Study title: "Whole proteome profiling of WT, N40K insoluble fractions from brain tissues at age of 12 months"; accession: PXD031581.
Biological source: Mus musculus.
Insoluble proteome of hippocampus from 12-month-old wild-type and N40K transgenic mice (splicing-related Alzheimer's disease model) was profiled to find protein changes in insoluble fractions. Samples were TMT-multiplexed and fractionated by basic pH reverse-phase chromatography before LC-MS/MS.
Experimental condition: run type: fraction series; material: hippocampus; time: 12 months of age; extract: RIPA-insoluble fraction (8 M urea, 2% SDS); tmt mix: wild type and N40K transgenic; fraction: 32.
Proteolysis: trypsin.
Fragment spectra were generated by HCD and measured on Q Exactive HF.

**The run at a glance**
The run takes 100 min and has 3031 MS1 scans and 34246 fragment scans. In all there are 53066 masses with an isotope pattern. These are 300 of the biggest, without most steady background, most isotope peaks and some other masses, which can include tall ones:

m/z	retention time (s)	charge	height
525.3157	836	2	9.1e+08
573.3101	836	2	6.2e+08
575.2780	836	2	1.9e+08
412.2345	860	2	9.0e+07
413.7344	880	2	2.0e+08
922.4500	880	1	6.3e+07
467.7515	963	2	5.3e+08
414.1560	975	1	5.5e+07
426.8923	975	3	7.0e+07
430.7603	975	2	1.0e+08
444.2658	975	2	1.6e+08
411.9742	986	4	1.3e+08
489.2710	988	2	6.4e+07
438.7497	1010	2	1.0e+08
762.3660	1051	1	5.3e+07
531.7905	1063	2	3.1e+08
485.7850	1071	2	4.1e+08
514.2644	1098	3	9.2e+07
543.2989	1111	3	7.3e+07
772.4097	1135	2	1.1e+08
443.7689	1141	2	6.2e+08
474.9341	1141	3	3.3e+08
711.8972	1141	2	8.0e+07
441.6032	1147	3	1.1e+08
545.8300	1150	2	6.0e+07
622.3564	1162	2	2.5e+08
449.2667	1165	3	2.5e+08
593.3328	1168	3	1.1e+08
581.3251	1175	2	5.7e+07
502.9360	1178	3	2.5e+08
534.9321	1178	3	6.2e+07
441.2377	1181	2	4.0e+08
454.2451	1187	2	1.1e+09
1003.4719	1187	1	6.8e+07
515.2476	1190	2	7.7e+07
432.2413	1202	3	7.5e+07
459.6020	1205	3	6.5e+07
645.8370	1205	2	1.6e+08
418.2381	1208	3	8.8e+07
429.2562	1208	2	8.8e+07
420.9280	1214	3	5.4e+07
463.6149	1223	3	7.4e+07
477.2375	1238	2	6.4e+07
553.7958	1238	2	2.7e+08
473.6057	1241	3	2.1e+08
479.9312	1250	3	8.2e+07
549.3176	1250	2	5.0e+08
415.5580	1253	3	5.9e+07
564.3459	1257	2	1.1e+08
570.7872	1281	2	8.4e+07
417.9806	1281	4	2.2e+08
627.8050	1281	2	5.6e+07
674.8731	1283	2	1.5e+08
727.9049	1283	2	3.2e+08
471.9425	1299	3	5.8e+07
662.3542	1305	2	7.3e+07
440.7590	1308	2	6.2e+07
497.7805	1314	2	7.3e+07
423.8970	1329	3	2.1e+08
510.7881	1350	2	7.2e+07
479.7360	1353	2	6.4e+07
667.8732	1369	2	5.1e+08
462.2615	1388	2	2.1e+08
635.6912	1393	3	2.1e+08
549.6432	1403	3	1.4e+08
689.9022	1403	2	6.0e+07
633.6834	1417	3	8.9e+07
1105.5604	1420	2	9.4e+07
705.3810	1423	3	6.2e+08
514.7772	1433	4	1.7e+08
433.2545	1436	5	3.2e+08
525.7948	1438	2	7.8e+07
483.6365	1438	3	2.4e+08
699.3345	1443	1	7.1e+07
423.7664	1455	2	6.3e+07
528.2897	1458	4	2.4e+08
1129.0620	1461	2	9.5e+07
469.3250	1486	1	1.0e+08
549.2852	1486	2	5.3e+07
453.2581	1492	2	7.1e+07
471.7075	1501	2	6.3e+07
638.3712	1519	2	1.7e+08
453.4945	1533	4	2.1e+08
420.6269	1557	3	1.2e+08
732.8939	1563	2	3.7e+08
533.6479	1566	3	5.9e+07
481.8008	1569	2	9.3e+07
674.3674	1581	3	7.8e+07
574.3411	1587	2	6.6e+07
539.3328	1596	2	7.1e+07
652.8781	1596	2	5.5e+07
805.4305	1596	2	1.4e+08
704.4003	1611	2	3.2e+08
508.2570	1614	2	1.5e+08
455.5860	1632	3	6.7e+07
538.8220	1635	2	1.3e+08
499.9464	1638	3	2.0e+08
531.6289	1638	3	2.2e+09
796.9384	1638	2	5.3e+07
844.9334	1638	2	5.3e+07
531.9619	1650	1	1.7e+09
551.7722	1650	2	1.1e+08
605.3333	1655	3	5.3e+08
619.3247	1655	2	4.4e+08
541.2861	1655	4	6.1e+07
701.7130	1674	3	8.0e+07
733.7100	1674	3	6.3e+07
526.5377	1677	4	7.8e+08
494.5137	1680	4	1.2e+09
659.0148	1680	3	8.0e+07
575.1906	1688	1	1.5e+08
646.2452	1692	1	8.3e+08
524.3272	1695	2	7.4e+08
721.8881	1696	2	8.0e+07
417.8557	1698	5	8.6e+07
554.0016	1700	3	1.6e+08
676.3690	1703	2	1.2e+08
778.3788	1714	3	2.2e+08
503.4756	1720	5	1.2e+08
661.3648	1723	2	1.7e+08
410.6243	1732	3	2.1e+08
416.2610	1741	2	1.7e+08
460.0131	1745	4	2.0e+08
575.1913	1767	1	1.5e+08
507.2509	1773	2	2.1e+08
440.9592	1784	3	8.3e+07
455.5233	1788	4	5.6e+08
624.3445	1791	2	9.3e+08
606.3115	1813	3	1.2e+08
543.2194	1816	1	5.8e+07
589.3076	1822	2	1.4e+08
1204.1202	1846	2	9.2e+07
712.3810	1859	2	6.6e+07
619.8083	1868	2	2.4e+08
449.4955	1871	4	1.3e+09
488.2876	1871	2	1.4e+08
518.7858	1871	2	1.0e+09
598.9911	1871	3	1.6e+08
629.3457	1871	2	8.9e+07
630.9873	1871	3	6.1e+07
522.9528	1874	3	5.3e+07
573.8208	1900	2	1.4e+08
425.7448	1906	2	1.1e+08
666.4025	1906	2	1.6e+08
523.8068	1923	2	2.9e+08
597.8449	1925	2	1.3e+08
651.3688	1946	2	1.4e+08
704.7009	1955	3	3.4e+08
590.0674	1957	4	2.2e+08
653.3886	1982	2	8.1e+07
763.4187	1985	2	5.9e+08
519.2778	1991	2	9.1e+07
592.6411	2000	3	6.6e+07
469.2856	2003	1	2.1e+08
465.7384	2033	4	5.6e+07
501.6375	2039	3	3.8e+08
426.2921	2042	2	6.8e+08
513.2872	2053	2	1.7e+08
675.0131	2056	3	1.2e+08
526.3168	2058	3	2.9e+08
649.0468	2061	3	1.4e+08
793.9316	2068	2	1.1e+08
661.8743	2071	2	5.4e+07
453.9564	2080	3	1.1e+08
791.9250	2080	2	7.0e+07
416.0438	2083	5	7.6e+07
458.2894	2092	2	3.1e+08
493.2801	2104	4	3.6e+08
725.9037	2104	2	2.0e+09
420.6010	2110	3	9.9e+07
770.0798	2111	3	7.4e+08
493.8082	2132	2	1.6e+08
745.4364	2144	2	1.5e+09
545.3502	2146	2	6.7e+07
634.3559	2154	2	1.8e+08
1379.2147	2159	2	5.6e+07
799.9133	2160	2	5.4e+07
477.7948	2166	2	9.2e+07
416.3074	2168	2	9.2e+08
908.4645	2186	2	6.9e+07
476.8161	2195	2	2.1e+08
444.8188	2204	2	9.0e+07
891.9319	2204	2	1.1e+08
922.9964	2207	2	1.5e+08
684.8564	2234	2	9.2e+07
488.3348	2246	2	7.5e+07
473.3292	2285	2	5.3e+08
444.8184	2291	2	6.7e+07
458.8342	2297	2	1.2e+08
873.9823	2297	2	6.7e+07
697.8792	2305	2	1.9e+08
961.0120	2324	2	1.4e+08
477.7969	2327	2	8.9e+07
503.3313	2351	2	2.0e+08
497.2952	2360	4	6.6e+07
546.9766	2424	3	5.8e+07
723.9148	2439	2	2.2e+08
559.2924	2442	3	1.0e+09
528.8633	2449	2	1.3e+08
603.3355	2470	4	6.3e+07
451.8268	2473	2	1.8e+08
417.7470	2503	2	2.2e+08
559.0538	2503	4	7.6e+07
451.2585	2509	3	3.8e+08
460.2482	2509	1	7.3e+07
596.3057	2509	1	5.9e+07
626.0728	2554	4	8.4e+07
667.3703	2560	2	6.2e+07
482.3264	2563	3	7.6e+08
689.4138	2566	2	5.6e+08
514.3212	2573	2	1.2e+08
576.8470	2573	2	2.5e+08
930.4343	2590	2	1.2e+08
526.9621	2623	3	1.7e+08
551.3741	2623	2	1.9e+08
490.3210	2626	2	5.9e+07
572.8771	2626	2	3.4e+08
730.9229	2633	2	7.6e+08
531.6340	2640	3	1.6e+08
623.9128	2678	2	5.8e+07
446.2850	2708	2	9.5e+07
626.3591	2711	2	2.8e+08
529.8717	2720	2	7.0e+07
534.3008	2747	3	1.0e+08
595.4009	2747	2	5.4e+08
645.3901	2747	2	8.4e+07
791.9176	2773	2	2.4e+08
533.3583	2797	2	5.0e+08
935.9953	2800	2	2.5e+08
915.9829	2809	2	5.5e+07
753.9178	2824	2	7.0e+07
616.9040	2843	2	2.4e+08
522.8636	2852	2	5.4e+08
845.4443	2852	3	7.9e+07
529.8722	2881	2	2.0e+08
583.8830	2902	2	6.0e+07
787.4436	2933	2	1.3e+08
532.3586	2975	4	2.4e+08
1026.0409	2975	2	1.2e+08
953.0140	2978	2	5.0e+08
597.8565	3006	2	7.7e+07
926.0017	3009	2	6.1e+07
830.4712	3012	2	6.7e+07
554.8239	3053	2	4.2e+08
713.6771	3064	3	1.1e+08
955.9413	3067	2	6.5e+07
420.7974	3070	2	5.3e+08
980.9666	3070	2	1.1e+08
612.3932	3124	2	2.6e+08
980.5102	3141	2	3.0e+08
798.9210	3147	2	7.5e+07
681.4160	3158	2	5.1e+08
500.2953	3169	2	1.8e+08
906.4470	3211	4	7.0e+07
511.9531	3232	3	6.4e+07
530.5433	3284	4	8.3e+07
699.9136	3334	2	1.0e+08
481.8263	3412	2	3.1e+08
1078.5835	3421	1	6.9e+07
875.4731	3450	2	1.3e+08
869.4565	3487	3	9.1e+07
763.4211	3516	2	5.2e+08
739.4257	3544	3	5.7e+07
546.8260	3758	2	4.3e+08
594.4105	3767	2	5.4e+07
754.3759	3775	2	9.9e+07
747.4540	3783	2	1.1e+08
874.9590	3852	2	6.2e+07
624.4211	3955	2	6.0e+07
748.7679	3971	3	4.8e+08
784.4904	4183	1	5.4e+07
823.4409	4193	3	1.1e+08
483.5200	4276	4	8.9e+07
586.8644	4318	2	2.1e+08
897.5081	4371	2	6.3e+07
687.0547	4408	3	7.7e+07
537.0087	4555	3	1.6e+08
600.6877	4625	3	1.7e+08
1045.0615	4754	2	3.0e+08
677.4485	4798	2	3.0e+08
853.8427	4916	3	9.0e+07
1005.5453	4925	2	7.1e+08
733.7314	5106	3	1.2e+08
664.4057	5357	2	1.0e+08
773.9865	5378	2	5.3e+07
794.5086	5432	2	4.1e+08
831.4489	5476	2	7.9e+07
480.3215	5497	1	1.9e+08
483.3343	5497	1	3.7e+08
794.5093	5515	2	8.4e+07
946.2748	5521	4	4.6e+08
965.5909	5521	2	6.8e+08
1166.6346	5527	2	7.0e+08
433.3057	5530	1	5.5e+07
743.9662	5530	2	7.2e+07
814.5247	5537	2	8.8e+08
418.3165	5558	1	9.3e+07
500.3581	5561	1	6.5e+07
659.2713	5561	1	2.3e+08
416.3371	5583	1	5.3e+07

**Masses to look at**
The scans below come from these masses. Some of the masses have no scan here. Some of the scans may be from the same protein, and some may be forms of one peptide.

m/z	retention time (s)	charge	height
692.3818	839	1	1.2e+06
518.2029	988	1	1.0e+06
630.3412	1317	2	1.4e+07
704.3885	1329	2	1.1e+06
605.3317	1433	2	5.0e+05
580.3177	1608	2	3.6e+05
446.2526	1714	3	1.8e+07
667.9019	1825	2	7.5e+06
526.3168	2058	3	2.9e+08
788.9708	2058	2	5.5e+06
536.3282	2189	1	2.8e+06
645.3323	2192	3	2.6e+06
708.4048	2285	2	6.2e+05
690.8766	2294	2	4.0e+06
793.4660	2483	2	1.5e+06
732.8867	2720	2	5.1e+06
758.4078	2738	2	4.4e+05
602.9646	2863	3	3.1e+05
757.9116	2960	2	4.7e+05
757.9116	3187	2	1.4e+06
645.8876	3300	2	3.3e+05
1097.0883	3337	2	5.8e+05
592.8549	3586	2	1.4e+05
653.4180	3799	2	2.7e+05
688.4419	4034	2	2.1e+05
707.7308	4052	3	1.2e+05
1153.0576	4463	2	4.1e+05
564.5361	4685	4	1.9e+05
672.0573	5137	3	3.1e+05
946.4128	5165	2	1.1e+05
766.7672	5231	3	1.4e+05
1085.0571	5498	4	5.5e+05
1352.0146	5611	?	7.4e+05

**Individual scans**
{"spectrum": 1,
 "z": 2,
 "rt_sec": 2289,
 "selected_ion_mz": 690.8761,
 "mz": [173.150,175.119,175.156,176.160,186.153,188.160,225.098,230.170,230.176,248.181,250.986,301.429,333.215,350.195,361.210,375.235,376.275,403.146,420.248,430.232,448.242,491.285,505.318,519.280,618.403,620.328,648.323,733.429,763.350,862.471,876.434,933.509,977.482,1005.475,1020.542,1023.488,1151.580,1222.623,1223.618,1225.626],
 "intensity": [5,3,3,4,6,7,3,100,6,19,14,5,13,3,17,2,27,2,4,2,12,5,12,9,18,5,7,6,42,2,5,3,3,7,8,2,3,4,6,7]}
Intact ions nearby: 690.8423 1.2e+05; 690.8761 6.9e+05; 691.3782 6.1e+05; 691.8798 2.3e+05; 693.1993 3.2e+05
First choice: (+229.16)-MSAEDIEK(+229.16) (almost certain, 99%)
Ion assignments: tag ion (230.170); b(5) (763.350); y(1) (376.275); y(3) (618.403); b(1) (361.210); a(1) (333.215); y(2) (505.318); b(2) (448.242); b(3) (519.280); y(7) (1020.542); b(4) (648.323); b(7) (1005.475); y(4) (733.429); a(3) (491.285); a(4) (620.328); b(6) (876.434); a(2) (420.248); y(6) (933.509); a(7) (977.482); internal-SAED (403.146); b(2)-H2O (430.232); y(5) (862.471)

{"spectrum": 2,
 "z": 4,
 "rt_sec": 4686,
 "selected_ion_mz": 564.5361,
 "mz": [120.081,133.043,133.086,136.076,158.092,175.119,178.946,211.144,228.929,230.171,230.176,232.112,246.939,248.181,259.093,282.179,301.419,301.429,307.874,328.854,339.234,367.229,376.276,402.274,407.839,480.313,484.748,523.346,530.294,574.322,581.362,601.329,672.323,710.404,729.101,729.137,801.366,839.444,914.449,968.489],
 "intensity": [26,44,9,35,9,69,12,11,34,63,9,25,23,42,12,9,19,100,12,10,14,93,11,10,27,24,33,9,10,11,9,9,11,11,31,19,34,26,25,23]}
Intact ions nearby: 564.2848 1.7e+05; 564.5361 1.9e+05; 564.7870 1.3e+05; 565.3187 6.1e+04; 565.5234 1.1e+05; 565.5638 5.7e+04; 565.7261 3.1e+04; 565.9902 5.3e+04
First choice: (+229.16)-HITEEELC(+57.02)VLESC(+57.02)LHR picked at isotope +1 (almost certain, 99%)
Ion assignments: b(1) (367.229); y(1) (175.119); tag ion (230.171); C(cam) immonium (133.043); y(6) (801.366); b(6)++ (484.748); b(5) (839.444); y(7) (914.449); b(2) (480.313); b(6) (968.489); a(1) (339.234); y(5) (672.323); b(4) (710.404); b(3) (581.362); b(3)-H2O++ (282.179); y(1)-NH3 (158.092)

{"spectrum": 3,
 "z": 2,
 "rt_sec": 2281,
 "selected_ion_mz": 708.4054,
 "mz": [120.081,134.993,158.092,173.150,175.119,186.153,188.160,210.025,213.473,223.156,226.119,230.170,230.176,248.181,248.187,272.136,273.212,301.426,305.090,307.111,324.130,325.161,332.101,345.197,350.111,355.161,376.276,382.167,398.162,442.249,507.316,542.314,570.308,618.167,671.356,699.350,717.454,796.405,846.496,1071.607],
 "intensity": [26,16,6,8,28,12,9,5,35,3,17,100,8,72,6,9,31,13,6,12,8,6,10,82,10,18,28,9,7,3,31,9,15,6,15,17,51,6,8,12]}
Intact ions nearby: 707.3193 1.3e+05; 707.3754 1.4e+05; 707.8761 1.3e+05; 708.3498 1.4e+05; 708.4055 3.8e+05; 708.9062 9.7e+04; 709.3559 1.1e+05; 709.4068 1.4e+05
First choice: (+229.16)-DPQEPIMK(+229.16) (almost certain, 99%)
Ion assignments: tag ion (230.170); b(1) (345.197); y(4) (717.454); y(2) (507.316); y(1) (376.276); internal-PQE (355.161); b(4) (699.350); a(4) (671.356); b(3) (570.308); y(7) (1071.607); a(3) (542.314); y(5) (846.496); b(5) (796.405); b(2) (442.249)

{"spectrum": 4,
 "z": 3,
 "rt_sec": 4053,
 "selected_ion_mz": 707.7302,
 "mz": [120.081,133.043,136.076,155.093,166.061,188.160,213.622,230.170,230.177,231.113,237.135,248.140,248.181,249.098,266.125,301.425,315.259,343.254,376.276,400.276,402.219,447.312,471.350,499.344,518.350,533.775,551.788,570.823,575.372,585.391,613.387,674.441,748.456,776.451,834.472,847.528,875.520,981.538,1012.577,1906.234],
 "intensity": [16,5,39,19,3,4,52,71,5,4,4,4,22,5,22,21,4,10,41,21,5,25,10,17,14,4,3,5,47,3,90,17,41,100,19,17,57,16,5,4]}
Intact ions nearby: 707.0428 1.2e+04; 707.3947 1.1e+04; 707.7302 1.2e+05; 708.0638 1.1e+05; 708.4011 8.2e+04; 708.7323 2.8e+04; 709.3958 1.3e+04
First choice: (+229.16)-LGVNYVHQFC(+57.02)VGAAK(+229.16) (almost certain, 99%)
Ion assignments: b(5) (776.451); b(4) (613.387); tag ion (230.170); b(6) (875.520); y(4) (575.372); y(1) (376.276); a(5) (748.456); Y immonium (136.076); y(2) (447.312); internal-HQ (266.125); b(2) (400.276); y(6) (834.472); a(6) (847.528); y(5) (674.441); b(3) (499.344); F immonium (120.081); y(7) (981.538); y(3) (518.350); a(3) (471.350); b(1) (343.254); b(8)++ (570.823); b(7) (1012.577); C(cam) immonium (133.043); a(1) (315.259); internal-VH (237.135); a(4) (585.391)

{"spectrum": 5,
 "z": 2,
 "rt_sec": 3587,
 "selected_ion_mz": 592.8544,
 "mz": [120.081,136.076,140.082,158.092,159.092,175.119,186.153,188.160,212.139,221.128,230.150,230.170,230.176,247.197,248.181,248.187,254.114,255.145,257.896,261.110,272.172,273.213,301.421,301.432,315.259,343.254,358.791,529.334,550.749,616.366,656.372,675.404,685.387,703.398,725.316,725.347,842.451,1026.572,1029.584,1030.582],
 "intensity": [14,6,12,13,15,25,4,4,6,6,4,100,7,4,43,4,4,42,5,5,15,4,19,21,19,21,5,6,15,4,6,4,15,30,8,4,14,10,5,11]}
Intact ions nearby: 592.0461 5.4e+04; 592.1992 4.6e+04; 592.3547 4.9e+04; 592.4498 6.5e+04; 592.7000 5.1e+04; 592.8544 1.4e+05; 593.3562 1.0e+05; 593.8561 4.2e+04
First choice: (+229.16)-LWSSPLPR (almost certain, 99%)
Ion assignments: tag ion (230.170); y(2)-NH3 (255.145); b(4) (703.398); y(1) (175.119); b(1) (343.254); a(1) (315.259); b(4)-H2O (685.387); W immonium (159.092); y(2) (272.172); y(7) (842.451); y(1)-NH3 (158.092); y(6) (656.372); b(2) (529.334); a(4) (675.404); b(3) (616.366)

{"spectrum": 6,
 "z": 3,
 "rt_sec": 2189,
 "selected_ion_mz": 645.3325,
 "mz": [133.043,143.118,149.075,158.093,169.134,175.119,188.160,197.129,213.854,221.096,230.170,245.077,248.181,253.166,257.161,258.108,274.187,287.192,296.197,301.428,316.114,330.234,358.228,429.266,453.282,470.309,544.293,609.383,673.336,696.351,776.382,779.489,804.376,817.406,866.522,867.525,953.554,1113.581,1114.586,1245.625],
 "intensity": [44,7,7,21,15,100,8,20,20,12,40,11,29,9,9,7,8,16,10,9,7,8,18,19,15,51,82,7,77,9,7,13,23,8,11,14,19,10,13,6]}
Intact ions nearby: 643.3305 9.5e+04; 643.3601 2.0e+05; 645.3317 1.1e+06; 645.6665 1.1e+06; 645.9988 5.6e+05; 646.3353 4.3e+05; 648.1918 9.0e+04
First choice: (+229.16)-GAADEMC(+57.02)SSGLRPVVR (almost certain, 99%)
Ion assignments: y(1) (175.119); b(4) (544.293); b(5) (673.336); y(4) (470.309); C(cam) immonium (133.043); tag ion (230.170); b(6) (804.376); y(1)-NH3 (158.093); internal-PV (197.129); b(3) (429.266); y(9)-NH3 (953.554); b(2) (358.228); b(1) (287.192); y(4)-NH3 (453.282); internal-PV-CO (169.134); y(7)-NH3 (779.489); y(10)-NH3 isotope (1114.586); y(8)-NH3 (866.522); internal-DE (245.077); y(10)-NH3 (1113.581); internal-PVV (296.197); y(2)-NH3 (257.161); a(2) (330.234); y(2) (274.187); y(5)-NH3 (609.383); internal-ADE (316.114); internal-AAD (258.108); a(6) (776.382)

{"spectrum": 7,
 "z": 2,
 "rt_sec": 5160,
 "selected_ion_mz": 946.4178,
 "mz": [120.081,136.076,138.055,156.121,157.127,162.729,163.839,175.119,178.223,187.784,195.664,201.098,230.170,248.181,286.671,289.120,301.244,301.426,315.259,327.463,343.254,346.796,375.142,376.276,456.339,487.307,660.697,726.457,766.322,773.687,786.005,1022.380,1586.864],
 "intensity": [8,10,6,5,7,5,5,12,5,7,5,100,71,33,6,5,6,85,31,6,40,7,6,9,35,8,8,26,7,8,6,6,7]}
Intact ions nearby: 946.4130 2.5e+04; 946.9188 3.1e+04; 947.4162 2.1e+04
First choice: not identified

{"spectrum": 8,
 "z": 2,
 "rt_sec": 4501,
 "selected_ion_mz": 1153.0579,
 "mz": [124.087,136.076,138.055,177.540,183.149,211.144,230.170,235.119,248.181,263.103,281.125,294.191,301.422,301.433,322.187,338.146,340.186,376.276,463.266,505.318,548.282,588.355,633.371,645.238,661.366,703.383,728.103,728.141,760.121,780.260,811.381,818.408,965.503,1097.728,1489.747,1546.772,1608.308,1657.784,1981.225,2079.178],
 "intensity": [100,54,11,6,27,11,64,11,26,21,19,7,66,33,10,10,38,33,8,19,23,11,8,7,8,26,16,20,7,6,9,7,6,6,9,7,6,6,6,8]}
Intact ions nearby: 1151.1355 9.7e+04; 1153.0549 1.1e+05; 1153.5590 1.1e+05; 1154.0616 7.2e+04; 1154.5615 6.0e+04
First choice: unidentified

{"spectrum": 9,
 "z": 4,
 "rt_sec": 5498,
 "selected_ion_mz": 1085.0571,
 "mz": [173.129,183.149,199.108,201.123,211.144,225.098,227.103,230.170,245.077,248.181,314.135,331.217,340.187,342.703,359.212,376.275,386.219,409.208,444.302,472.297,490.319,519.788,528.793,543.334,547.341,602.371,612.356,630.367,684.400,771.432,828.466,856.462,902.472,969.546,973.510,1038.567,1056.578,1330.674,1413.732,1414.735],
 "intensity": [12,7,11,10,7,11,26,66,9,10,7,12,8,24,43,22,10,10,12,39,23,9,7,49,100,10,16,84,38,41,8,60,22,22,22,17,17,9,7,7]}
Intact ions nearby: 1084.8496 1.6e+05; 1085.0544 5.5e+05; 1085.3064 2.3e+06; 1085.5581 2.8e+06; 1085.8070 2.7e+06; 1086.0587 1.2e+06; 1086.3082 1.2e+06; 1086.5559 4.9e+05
First choice: (+229.16)-EIASPELSLEDEIDNSDNLRPIVIDGSNVAMSHGNK(+229.16) (highly likely, 90%)
Ion assignments: y(3) (547.341); b(4) (630.367); tag ion (230.170); b(6) (856.462); b(3) (543.334); b(1) (359.212); y(5) (771.432); b(2) (472.297); y(4) (684.400); internal-PE (227.103); y(4)++ (342.703); y(2) (490.319); y(1) (376.275); b(7) (969.546); y(7) (973.510); y(6) (902.472); b(8)-H2O (1038.567); b(8) (1056.578); b(4)-H2O (612.356); a(1) (331.217); a(2) (444.302); internal-LS-CO (173.129); internal-SH (225.098); internal-PE-CO (199.108); internal-LS (201.123); y(5)++ (386.219); a(4) (602.371); y(11) (1330.674); internal-ED (245.077); a(6) (828.466); internal-PEL (340.187); b(11) isotope (1414.735); internal-PI (211.144); internal-SPE (314.135); internal-PI-CO (183.149); b(11) (1413.732)

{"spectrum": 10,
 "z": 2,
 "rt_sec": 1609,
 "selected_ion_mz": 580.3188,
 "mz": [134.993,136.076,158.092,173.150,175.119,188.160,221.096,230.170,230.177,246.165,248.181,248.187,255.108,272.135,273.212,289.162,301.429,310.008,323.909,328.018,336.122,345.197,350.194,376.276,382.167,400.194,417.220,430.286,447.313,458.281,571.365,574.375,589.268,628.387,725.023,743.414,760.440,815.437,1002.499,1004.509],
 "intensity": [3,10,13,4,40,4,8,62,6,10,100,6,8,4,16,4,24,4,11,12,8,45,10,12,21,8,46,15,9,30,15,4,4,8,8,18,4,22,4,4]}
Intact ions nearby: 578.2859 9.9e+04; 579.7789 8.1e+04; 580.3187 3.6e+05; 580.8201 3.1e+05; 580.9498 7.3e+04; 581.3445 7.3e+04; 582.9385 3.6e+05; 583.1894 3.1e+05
First choice: (+229.16)-DLIGDQNR (almost certain, 99%)
Ion assignments: tag ion (230.170); y(3) (417.220); b(1) (345.197); y(1) (175.119); b(2) (458.281); y(7) (815.437); b(5) (743.414); a(2) (430.286); b(3) (571.365); y(1)-NH3 (158.092); y(3)-NH3 (400.194); b(4) (628.387); y(2)-NH3 (272.135); y(2) (289.162); y(5) (589.268)

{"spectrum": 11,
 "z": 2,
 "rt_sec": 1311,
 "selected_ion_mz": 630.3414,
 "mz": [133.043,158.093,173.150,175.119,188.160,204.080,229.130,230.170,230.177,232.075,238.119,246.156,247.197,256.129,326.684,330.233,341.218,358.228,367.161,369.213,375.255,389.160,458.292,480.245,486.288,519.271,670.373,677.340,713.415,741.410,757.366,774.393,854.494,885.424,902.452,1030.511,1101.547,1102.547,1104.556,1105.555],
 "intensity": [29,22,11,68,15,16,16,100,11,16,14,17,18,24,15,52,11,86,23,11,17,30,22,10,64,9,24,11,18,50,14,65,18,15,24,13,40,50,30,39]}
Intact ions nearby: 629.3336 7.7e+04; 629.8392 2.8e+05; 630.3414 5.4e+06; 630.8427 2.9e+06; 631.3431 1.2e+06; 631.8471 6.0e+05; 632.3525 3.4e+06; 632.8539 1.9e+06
First choice: (+229.16)-QQPSALC(+57.02)AR (almost certain, 99%)
Ion assignments: tag ion (230.170); b(1) (358.228); y(1) (175.119); y(7) (774.393); b(2) (486.288); a(1) (330.233); b(5) (741.410); y(3)-NH3 (389.160); C(cam) immonium (133.043); internal-PSA (256.129); y(8) (902.452); b(4) (670.373); y(1)-NH3 (158.093); a(2) (458.292); b(6) (854.494); a(5) (713.415); y(2) (246.156); internal-C(+57.02)A-CO (204.080); internal-C(+57.02)A (232.075); y(2)-NH3 (229.130); y(8)-NH3 (885.424); internal-PSA-H2O (238.119); y(7)-NH3 (757.366); y(6) (677.340); internal-PSAL (369.213); y(4) (519.271)

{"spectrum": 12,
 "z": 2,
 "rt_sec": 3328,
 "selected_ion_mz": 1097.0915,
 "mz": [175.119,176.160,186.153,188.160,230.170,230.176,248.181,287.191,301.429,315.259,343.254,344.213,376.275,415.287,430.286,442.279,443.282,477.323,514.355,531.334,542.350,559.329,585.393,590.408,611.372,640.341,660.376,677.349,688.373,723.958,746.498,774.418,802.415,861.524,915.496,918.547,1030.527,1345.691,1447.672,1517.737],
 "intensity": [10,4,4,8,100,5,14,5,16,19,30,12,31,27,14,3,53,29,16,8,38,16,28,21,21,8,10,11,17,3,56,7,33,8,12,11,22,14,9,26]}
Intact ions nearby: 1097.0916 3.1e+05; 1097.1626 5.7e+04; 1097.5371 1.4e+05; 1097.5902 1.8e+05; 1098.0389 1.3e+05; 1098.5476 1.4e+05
First choice: (+229.16)-LSEENIDSSAGN(+0.98)GVLTK(+229.16) (almost certain, 99%)
Ion assignments: tag ion (230.170); y(5) (746.498); b(5) (802.415); y(1) (376.275); b(1) (343.254); y(2) (477.323); b(7) (1030.527); y(3) (590.408); a(1) (315.259); b(4) (688.373); b(3) (559.329); b(2) (430.286); b(6) (915.496); y(7) (918.547); a(4) (660.376); b(12) (1447.672); y(6) (861.524); a(3) (531.334); a(5) (774.418)

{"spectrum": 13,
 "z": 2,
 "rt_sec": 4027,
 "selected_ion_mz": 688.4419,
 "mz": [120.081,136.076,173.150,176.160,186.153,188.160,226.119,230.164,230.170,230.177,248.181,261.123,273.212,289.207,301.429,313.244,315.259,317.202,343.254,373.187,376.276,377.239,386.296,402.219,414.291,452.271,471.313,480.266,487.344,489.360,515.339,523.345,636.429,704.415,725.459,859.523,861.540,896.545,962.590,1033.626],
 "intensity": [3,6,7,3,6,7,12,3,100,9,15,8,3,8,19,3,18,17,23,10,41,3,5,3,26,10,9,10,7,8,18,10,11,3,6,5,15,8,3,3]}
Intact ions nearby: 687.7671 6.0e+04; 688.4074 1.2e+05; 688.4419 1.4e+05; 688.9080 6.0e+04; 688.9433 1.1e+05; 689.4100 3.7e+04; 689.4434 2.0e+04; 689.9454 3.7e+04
First choice: (+229.16)-LATPQFIK(+229.16) (about even, 50%); else (+229.16)-LATPQFLK(+229.16) (about even, 50%)
I/L variants: identical fragment masses.
Ion assignments, assuming the first: tag ion (230.170); y(1) (376.276); b(2) (414.291); b(1) (343.254); b(3) (515.339); a(1) (315.259); y(5) (861.540); y(3) (636.429); internal-PQF (373.187); y(2) (489.360); a(3) (487.344); a(2) (386.296); F immonium (120.081); y(7) (1033.626); y(6) (962.590)

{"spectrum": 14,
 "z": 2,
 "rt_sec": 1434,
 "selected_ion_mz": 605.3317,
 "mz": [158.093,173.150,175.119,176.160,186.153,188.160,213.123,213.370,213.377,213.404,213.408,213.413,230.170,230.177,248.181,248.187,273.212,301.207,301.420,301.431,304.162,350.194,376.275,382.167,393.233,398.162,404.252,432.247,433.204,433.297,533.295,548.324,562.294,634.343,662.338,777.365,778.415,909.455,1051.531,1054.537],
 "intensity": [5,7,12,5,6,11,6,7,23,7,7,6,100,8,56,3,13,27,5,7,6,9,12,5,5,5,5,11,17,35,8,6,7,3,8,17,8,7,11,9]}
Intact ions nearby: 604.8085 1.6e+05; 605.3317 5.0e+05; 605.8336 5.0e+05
First choice: (+229.16)-AMTEDGK(+229.16) (almost certain, 99%)
Ion assignments: tag ion (230.170); y(2) (433.297); b(1) (301.207); b(5) (777.365); a(1) (273.212); y(1) (376.275); b(2) (432.247); b(3) (533.295); b(4) (662.338); y(5) (778.415); y(6) (909.455); y(3) (548.324); a(2) (404.252); a(4) (634.343)

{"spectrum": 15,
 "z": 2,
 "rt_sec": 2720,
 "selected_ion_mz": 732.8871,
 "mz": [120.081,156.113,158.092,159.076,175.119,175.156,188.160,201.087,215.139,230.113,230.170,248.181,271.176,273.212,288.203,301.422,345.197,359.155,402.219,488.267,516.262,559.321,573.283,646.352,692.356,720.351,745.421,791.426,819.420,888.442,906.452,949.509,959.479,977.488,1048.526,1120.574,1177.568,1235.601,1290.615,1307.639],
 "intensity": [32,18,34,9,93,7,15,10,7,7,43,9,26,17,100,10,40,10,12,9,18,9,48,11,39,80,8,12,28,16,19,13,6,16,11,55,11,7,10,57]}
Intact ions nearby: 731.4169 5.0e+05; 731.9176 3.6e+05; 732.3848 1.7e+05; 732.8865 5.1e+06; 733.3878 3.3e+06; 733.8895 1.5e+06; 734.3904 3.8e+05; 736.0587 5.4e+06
First choice: (+229.16)-DGNGFVSAAELR (almost certain, 99%)
Ion assignments: y(2) (288.203); y(1) (175.119); b(5) (720.351); y(11) (1120.574); b(4) (573.283); tag ion (230.170); b(1) (345.197); a(5) (692.356); y(1)-NH3 (158.092); F immonium (120.081); b(6) (819.420); y(2)-NH3 (271.176); b(7) (906.452); b(3) (516.262); b(8) (977.488); b(7)-H2O (888.442); y(9) (949.509); b(2) (402.219); a(6) (791.426); y(6) (646.352); b(9) (1048.526); b(10) (1177.568); internal-AE (201.087); internal-SAAE (359.155); a(3) (488.267); internal-SA (159.076); y(5) (559.321); y(7) (745.421); internal-SAA (230.113); b(8)-H2O (959.479)

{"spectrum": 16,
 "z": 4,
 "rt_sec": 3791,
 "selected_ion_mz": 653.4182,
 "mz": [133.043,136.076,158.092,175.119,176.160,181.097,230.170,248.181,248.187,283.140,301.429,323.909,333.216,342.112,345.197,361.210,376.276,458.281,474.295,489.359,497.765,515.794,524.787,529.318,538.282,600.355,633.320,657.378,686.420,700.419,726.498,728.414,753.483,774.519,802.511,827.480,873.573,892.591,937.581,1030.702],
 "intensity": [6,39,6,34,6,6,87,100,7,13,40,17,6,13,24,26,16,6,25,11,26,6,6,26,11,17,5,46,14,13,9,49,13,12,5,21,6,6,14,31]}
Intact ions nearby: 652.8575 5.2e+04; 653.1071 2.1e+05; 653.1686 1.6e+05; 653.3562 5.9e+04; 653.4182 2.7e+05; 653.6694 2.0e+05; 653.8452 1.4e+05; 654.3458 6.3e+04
First choice: (+229.16)-DLAAGAVPAN(+0.98)LK(+229.16)PSK(+229.16)IK(+229.16) (about even, 55%); else (+229.16)-DLAAGAVPANLK(+229.16)PSK(+229.16)IK(+229.16) picked at isotope +1 (less likely, 35%)
The extra dalton could be deamidation or an isotope peak.
Ion assignments, assuming the first: tag ion (230.170); b(6) (728.414); b(5) (657.378); y(5) (1030.702); b(3) (529.318); b(1) (345.197); b(7) (827.480); b(4) (600.355); y(1) (376.276); a(6) (700.419); y(2) (489.359); b(2) (458.281); y(10)++ (892.591)

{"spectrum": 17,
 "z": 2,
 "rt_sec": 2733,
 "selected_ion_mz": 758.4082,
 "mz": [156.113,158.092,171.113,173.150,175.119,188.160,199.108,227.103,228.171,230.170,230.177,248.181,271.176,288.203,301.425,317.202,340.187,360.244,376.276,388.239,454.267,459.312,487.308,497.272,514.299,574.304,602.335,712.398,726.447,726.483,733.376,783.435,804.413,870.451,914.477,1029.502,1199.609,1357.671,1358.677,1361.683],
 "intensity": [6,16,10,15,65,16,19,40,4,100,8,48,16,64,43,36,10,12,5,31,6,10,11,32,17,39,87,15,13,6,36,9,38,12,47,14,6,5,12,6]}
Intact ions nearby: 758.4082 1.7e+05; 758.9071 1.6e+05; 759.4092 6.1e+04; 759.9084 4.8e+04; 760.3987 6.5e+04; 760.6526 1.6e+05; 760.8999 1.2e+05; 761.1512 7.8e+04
First choice: (+229.16)-SAVDMAPTPELR (almost certain, 99%)
Ion assignments: tag ion (230.170); b(4) (602.335); y(1) (175.119); y(2) (288.203); y(8) (914.477); internal-PE (227.103); b(6) (804.413); b(1) (317.202); b(5) (733.376); y(4)-NH3 (497.272); b(2) (388.239); internal-PT (199.108); y(4) (514.299); y(2)-NH3 (271.176); y(1)-NH3 (158.092); y(6) (712.398); y(9) (1029.502); a(2) (360.244); b(3) (487.308); internal-AV (171.113); a(3) (459.312); internal-PEL (340.187); y(7) (783.435); y(11) (1199.609)

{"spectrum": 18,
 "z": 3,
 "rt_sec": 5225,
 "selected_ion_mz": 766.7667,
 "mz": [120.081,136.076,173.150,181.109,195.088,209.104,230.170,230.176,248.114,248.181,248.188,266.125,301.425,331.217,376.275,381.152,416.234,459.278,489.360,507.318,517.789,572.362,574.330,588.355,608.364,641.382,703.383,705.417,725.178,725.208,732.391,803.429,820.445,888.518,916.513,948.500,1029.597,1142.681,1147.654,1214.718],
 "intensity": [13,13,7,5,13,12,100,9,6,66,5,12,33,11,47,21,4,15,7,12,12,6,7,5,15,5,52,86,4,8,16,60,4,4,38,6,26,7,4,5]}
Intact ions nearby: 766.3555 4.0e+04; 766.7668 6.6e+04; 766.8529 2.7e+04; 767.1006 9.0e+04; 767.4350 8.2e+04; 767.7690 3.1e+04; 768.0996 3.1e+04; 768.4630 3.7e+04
First choice: (+229.16)-TQLC(+57.02)ALLLAHGADPTMK(+229.16) (almost certain, 99%)
Ion assignments: tag ion (230.170); y(4) (705.417); b(5) (803.429); y(1) (376.275); b(6) (916.513); b(7) (1029.597); internal-HGAD (381.152); b(4) (732.391); y(3) (608.364); b(2) (459.278); internal-HG (195.088); internal-AH (209.104); y(2) (507.318); internal-AHG (266.125); b(1) (331.217); b(8) (1142.681); b(3) (572.362); y(7) (948.500); internal-AH-CO (181.109); y(5) (820.445); a(6) (888.518)

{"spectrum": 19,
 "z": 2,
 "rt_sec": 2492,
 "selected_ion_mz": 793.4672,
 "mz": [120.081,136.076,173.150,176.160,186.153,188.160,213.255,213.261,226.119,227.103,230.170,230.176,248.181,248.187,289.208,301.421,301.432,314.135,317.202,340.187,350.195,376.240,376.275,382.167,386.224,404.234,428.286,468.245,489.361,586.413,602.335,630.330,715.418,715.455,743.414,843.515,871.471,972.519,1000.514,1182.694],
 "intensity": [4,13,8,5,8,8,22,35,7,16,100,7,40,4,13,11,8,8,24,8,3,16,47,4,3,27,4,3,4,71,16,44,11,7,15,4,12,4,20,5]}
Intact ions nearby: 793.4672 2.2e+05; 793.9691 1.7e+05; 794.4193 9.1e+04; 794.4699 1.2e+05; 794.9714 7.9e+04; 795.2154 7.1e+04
First choice: (+229.16)-SSPEIQEPIK(+229.16) (almost certain, 99%)
Ion assignments: tag ion (230.170); y(3) (586.413); y(1) (376.275); b(4) (630.330); b(2) (404.234); b(1) (317.202); b(7) (1000.514); a(4) (602.335); internal-PE (227.103); a(2) (376.240); b(5) (743.414); a(1) (289.208); b(6) (871.471); a(5) (715.418); internal-SPE (314.135); internal-PEI (340.187); y(4) (715.455); y(8) (1182.694); y(5) (843.515); a(7) (972.519); y(2) (489.361); internal-PEIQ (468.245); b(2)-H2O (386.224)

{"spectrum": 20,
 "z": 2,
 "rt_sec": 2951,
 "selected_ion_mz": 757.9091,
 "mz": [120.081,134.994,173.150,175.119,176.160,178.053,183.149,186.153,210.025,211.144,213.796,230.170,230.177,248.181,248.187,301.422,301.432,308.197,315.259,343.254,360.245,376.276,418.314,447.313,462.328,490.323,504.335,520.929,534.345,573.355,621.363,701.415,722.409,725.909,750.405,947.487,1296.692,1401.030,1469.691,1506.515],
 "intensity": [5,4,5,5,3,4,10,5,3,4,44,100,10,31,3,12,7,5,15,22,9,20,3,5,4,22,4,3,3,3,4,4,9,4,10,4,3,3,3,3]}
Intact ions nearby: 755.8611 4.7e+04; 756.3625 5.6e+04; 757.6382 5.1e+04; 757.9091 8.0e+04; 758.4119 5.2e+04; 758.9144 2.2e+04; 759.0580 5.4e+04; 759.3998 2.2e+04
First choice: (+229.16)-LFMEM(+15.99)NQK(+229.16) (almost certain, 99%)
Ion assignments: tag ion (230.170); b(1) (343.254); b(2) (490.323); y(1) (376.276); a(1) (315.259); b(4) (750.405); a(4) (722.409); F immonium (120.081); b(3) (621.363); y(2) (504.335); y(4)-CH4SO (701.415); a(2) (462.328); precursor-CH4SO++ (725.909); b(6)-CH4SO (947.487)

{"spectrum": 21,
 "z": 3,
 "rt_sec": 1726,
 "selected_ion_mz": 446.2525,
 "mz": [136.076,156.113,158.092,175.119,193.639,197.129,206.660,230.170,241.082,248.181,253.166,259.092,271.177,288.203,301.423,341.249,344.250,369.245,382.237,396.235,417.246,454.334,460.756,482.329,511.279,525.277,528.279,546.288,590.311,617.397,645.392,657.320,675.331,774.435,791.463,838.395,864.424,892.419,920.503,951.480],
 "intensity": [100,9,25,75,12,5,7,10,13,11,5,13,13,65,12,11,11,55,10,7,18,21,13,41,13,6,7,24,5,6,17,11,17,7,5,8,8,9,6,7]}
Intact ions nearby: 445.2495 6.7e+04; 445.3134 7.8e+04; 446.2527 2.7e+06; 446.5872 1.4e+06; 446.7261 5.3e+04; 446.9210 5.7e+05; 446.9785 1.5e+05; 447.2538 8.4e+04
First choice: (+229.16)-RLYEEEIR (almost certain, 99%)
Ion assignments: Y immonium (136.076); y(1) (175.119); y(2) (288.203); b(2)-NH3 (482.329); y(1)-NH3 (158.092); y(4) (546.288); y(3) (417.246); b(3)-NH3 (645.392); y(5) (675.331); y(2)-NH3 (271.177); internal-EE-H2O (241.082); internal-EE (259.092); b(5)++ (460.756); b(1)++ (193.639); y(5)-H2O (657.320); tag ion (230.170); y(6) (838.395); b(4)++ (396.235); y(7) (951.480); b(4)-NH3 (774.435); y(4)-H2O (528.279); b(6)++ (525.277); b(5) (920.503); b(4) (791.463)

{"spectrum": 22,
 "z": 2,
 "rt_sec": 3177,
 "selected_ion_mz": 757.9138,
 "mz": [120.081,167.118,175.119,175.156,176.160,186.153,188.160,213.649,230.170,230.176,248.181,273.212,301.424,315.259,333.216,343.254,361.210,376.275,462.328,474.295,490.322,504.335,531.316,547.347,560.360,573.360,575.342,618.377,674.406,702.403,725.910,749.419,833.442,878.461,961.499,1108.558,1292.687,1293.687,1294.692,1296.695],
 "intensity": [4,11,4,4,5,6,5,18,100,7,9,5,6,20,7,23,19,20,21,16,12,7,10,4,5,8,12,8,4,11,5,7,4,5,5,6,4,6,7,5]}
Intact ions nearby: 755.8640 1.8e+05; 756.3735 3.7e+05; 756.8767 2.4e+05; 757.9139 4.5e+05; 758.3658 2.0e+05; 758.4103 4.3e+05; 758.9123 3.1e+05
The same precursor as scan 20, but 4 min later. A modification may sit on another residue here, which would move the fragments between the two sites. Shared peaks include scan 20's b(1), b(2), y(1) and y(2).
First choice: (+229.16)-LFM(+15.99)EMNQK(+229.16) (almost certain, 99%)
Ion assignments: tag ion (230.170); b(1) (343.254); a(2) (462.328); y(1) (376.275); a(1) (315.259); b(2) (490.322); b(4)-CH4SO (702.403); y(3) (618.377); b(3)-CH4SO (573.360); y(2) (504.335); y(4) (749.419); y(6)-CH4SO (961.499); precursor-CH4SO++ (725.910); y(5) (878.461); F immonium (120.081); b(5)-CH4SO (833.442)

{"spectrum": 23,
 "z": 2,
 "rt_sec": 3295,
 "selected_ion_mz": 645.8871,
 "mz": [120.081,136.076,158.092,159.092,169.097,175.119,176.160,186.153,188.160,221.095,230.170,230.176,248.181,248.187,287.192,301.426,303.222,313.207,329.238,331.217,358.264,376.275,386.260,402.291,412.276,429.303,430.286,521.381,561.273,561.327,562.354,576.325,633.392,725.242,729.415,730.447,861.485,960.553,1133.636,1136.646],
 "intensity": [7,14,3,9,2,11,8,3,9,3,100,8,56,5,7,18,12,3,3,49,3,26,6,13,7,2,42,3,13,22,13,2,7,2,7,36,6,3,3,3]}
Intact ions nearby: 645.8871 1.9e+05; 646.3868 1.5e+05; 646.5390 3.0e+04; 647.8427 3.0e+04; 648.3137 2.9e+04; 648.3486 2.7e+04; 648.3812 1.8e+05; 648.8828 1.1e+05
First choice: (+229.16)-TVMPAWK(+229.16) (almost certain, 99%)
Ion assignments: tag ion (230.170); b(1) (331.217); b(2) (430.286); y(4) (730.447); y(1) (376.275); b(3) (561.327); a(2) (402.291); y(2) (562.354); a(1) (303.222); W immonium (159.092); y(3) (633.392); b(5) (729.415); b(2)-H2O (412.276); y(5) (861.485); y(1)-H2O (358.264); y(6) (960.553); internal-PA (169.097)

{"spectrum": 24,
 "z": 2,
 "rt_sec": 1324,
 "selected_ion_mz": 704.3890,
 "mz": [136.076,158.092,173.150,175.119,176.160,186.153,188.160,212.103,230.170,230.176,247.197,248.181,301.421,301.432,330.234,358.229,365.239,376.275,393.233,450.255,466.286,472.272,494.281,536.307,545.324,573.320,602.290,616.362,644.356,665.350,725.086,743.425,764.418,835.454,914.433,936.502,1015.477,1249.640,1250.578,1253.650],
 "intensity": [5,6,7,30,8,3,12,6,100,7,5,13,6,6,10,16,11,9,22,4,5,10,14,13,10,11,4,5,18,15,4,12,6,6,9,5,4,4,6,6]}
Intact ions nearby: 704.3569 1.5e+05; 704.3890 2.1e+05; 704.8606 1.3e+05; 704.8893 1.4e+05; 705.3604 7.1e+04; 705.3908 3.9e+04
First choice: (+229.16)-QNTAVEC(+57.02)K(+229.16) (almost certain, 99%)
Ion assignments: tag ion (230.170); b(4) (644.356); b(1) (358.229); y(3) (665.350); y(2) (536.307); b(5) (743.425); b(3) (573.320); b(2) (472.272); a(1) (330.234); a(3) (545.324); y(1) (376.275); y(4) (764.418); y(5) (835.454); a(4) (616.362); y(6) (936.502); b(7)-NH3 (1015.477)

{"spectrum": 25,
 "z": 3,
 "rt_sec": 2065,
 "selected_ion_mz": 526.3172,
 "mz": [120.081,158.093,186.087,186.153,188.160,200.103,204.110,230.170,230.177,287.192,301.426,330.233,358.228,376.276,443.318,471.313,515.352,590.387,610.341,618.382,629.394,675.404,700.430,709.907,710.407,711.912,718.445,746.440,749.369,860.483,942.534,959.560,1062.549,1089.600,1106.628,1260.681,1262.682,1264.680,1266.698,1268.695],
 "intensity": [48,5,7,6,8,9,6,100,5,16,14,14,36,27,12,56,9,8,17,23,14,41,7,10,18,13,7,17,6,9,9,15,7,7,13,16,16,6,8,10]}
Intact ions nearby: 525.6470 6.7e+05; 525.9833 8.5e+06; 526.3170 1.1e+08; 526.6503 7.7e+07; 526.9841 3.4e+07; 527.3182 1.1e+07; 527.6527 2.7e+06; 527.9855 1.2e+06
First choice: (+229.16)-GALFGANANRK(+229.16) (almost certain, 99%)
Ion assignments: tag ion (230.170); b(3) (471.313); F immonium (120.081); b(5) (675.404); b(2) (358.228); y(1) (376.276); b(4) (618.382); b(6) (746.440); b(1) (287.192); y(7) (959.560); y(3)-NH3 (629.394); a(2) (330.233); y(8) (1106.628); a(3) (443.318); y(2)-NH3 (515.352); y(7)-NH3 (942.534); b(7) (860.483); a(4) (590.387); a(6) (718.445); y(8)-NH3 (1089.600); y(4)-NH3 (700.430); internal-AN (186.087); internal-AN-CO (158.093)

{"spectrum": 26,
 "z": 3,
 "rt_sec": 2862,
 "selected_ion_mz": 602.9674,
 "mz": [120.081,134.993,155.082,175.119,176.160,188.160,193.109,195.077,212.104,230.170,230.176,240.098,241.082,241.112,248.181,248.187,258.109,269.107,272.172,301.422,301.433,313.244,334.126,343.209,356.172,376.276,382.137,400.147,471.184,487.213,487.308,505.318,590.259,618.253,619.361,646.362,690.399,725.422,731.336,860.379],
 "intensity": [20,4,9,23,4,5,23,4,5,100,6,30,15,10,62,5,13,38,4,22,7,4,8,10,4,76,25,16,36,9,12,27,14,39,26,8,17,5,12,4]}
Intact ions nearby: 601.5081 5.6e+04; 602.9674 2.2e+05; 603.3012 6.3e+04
First choice: HMMAFIEQEANEK(+229.16) (highly likely, 90%)
Ion assignments: tag ion (230.170); y(1) (376.276); b(5) (618.253); b(2) (269.107); b(4) (471.184); internal-EQ-H2O (240.098); y(2) (505.318); y(3) (619.361); b(3)-H2O (382.137); F immonium (120.081); y(4) (690.399); b(3) (400.147); a(5) (590.259); internal-EQ (258.109); y(2)-H2O (487.308); b(6) (731.336); a(2) (241.112); internal-MMA (334.126); b(7) (860.379)

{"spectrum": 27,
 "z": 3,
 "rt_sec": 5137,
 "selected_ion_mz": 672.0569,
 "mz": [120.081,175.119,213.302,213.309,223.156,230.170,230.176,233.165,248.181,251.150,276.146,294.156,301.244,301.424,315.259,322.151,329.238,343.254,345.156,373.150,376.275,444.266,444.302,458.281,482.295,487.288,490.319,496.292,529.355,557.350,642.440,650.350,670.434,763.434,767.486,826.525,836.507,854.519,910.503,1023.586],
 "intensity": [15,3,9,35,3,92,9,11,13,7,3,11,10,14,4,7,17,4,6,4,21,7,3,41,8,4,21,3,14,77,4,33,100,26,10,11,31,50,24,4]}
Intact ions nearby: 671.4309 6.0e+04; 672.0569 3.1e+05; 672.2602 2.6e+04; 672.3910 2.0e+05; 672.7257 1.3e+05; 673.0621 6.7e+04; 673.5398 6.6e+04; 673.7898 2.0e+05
First choice: (+229.16)-VEVLPSHLFLC(+57.02)NK(+229.16) (almost certain, 99%)
Ion assignments: b(4) (670.434); tag ion (230.170); b(3) (557.350); b(6) (854.519); b(2) (458.281); y(3) (650.350); b(6)-H2O (836.507); y(4) (763.434); y(5) (910.503); y(2) (490.319); y(1) (376.275); b(1) (329.238); F immonium (120.081); a(3) (529.355); a(6) (826.525); b(5) (767.486); a(1) (301.244); internal-HL (251.150); internal-PSH (322.151); a(4) (642.440); y(6) (1023.586); b(7)-H2O++ (487.288); internal-HL-CO (223.156); b(7)++ (496.292)

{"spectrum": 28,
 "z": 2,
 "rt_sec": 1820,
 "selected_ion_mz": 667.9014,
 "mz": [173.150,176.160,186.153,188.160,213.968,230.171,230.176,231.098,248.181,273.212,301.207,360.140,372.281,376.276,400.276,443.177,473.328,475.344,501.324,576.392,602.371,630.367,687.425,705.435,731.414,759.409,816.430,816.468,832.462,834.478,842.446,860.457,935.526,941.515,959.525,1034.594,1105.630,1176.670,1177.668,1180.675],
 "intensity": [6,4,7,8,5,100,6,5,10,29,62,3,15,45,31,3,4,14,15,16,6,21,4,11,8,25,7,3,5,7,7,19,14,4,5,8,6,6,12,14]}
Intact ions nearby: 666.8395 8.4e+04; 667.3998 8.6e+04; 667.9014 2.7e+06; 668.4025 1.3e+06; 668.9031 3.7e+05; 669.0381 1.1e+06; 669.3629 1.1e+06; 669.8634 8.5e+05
First choice: (+229.16)-AVTEETVK(+229.16) (almost certain, 99%)
Ion assignments: tag ion (230.171); b(1) (301.207); y(1) (376.276); b(2) (400.276); a(1) (273.212); b(5) (759.409); b(4) (630.367); b(6) (860.457); y(3) (576.392); b(3) (501.324); a(2) (372.281); y(2) (475.344); y(6) (935.526); y(4) (705.435); a(5) (731.414); y(7) (1034.594); y(5) (834.478); b(6)-H2O (842.446); a(4) (602.371); a(6) (832.462); b(7) (959.525); internal-TE (231.098); a(3) (473.328); b(7)-H2O (941.515); y(4)-H2O (687.425); internal-TEE (360.140); y(5)-H2O (816.468)

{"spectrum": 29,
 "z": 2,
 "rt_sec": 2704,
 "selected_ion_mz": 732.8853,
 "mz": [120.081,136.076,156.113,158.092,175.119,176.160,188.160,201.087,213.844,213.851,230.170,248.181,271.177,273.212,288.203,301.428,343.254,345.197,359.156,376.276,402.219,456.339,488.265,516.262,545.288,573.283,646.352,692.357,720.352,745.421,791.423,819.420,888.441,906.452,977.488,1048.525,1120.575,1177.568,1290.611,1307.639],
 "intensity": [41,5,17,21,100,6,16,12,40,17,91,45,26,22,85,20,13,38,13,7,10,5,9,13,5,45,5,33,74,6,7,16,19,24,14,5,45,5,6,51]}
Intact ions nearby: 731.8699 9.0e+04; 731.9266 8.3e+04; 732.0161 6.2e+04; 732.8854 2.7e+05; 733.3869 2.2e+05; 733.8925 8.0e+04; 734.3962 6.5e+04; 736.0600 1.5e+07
The same precursor as scan 15 and at about the same time. Recurring here: scan 15's b(8), b(9), b(10), y(1), y(2), y(6), y(7) and y(11).
First choice: (+229.16)-DGNGFVSAAELR (almost certain, 99%)
Ion assignments: y(1) (175.119); tag ion (230.170); y(2) (288.203); b(5) (720.352); y(11) (1120.575); b(4) (573.283); F immonium (120.081); b(1) (345.197); a(5) (692.357); y(2)-NH3 (271.177); b(7) (906.452); y(1)-NH3 (158.092); b(7)-H2O (888.441); b(6) (819.420); b(8) (977.488); b(3) (516.262); internal-SAAE (359.156); internal-AE (201.087); b(2) (402.219); a(3) (488.265); a(6) (791.423); y(7) (745.421); y(6) (646.352); b(9) (1048.525); a(4) (545.288); b(10) (1177.568)

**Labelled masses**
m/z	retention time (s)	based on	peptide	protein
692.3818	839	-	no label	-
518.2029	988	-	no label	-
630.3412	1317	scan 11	(+229.16)-QQPSALC(+57.02)AR	Ccsap
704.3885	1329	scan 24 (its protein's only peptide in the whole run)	(+229.16)-QNTAVEC(+57.02)K(+229.16)	Scaper (rests on one peptide)
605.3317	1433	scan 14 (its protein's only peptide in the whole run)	(+229.16)-AMTEDGK(+229.16)	Dhx38 (rests on one peptide)
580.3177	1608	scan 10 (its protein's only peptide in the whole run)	(+229.16)-DLIGDQNR	Myof (rests on one peptide)
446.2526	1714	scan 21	(+229.16)-RLYEEEIR	-
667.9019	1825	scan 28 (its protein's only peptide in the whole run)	(+229.16)-AVTEETVK(+229.16)	Wars1 (rests on one peptide)
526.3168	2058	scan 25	(+229.16)-GALFGANANRK(+229.16)	Atp6v1e1
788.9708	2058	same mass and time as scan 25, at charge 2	(+229.16)-GALFGANANRK(+229.16)	Atp6v1e1
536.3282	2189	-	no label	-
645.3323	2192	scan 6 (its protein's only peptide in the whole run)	(+229.16)-GAADEMC(+57.02)SSGLRPVVR	Birc6 (rests on one peptide)
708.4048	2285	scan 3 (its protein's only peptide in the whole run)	(+229.16)-DPQEPIMK(+229.16)	Aldh4a1 (rests on one peptide)
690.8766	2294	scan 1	(+229.16)-MSAEDIEK(+229.16)	Mcts1
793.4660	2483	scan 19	(+229.16)-SSPEIQEPIK(+229.16)	Relch
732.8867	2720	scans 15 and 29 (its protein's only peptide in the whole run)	(+229.16)-DGNGFVSAAELR	Calml3 (rests on one peptide)
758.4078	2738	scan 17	(+229.16)-SAVDMAPTPELR	Tnks
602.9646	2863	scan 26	HMMAFIEQEANEK(+229.16)	Atp6v1e1 (or a close relative)
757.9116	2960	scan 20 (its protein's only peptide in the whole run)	(+229.16)-LFMEM(+15.99)NQK(+229.16)	Ppp2r5d (rests on one peptide)
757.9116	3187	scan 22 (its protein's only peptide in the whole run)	(+229.16)-LFM(+15.99)EMNQK(+229.16)	Ppp2r5d (rests on one peptide)
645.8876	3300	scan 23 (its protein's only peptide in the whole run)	(+229.16)-TVMPAWK(+229.16)	Tprn (rests on one peptide)
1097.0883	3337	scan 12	(+229.16)-LSEENIDSSAGN(+0.98)GVLTK(+229.16)	Relch
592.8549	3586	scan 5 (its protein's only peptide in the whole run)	(+229.16)-LWSSPLPR	Csmd2 (rests on one peptide)
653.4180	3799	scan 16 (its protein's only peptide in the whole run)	(+229.16)-DLAAGAVPAN(+0.98)LK(+229.16)PSK(+229.16)IK(+229.16) (uncertain)	Map1a (rests on one peptide)
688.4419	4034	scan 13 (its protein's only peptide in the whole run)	(+229.16)-LATPQFIK(+229.16) (I or L uncertain)	Clock (or a close relative) (rests on one peptide)
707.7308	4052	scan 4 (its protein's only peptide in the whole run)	(+229.16)-LGVNYVHQFC(+57.02)VGAAK(+229.16)	Zswim8 (rests on one peptide)
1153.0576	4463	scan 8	no label	-
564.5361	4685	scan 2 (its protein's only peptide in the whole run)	(+229.16)-HITEEELC(+57.02)VLESC(+57.02)LHR picked at isotope +1	Usp25 (rests on one peptide)
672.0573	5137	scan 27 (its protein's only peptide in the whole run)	(+229.16)-VEVLPSHLFLC(+57.02)NK(+229.16)	Lrrc8c (rests on one peptide)
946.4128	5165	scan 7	no label	-
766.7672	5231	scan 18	(+229.16)-TQLC(+57.02)ALLLAHGADPTMK(+229.16)	Tnks
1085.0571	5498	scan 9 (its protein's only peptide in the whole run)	(+229.16)-EIASPELSLEDEIDNSDNLRPIVIDGSNVAMSHGNK(+229.16)	Zc3h12b (rests on one peptide)
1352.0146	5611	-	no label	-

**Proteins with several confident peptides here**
- Scans 12 and 19: 2 peptides of RAB11-binding protein RELCH (Relch, Q148V7). These scans cover residues 243-252 and 888-904 of its 1216 residues.
- Scans 17 and 18: 2 peptides of Poly [ADP-ribose] polymerase tankyrase-1 (Tnks, Q6PFX9). These scans cover residues 463-474 and 909-925 of its 1320 residues.
- Scans 25 and 26: 2 peptides of V-type proton ATPase subunit E 1 (Atp6v1e1, P50518). These scans cover residues 14-26 and 213-223 of its 226 residues. 1 of the peptides could also come from a close relative.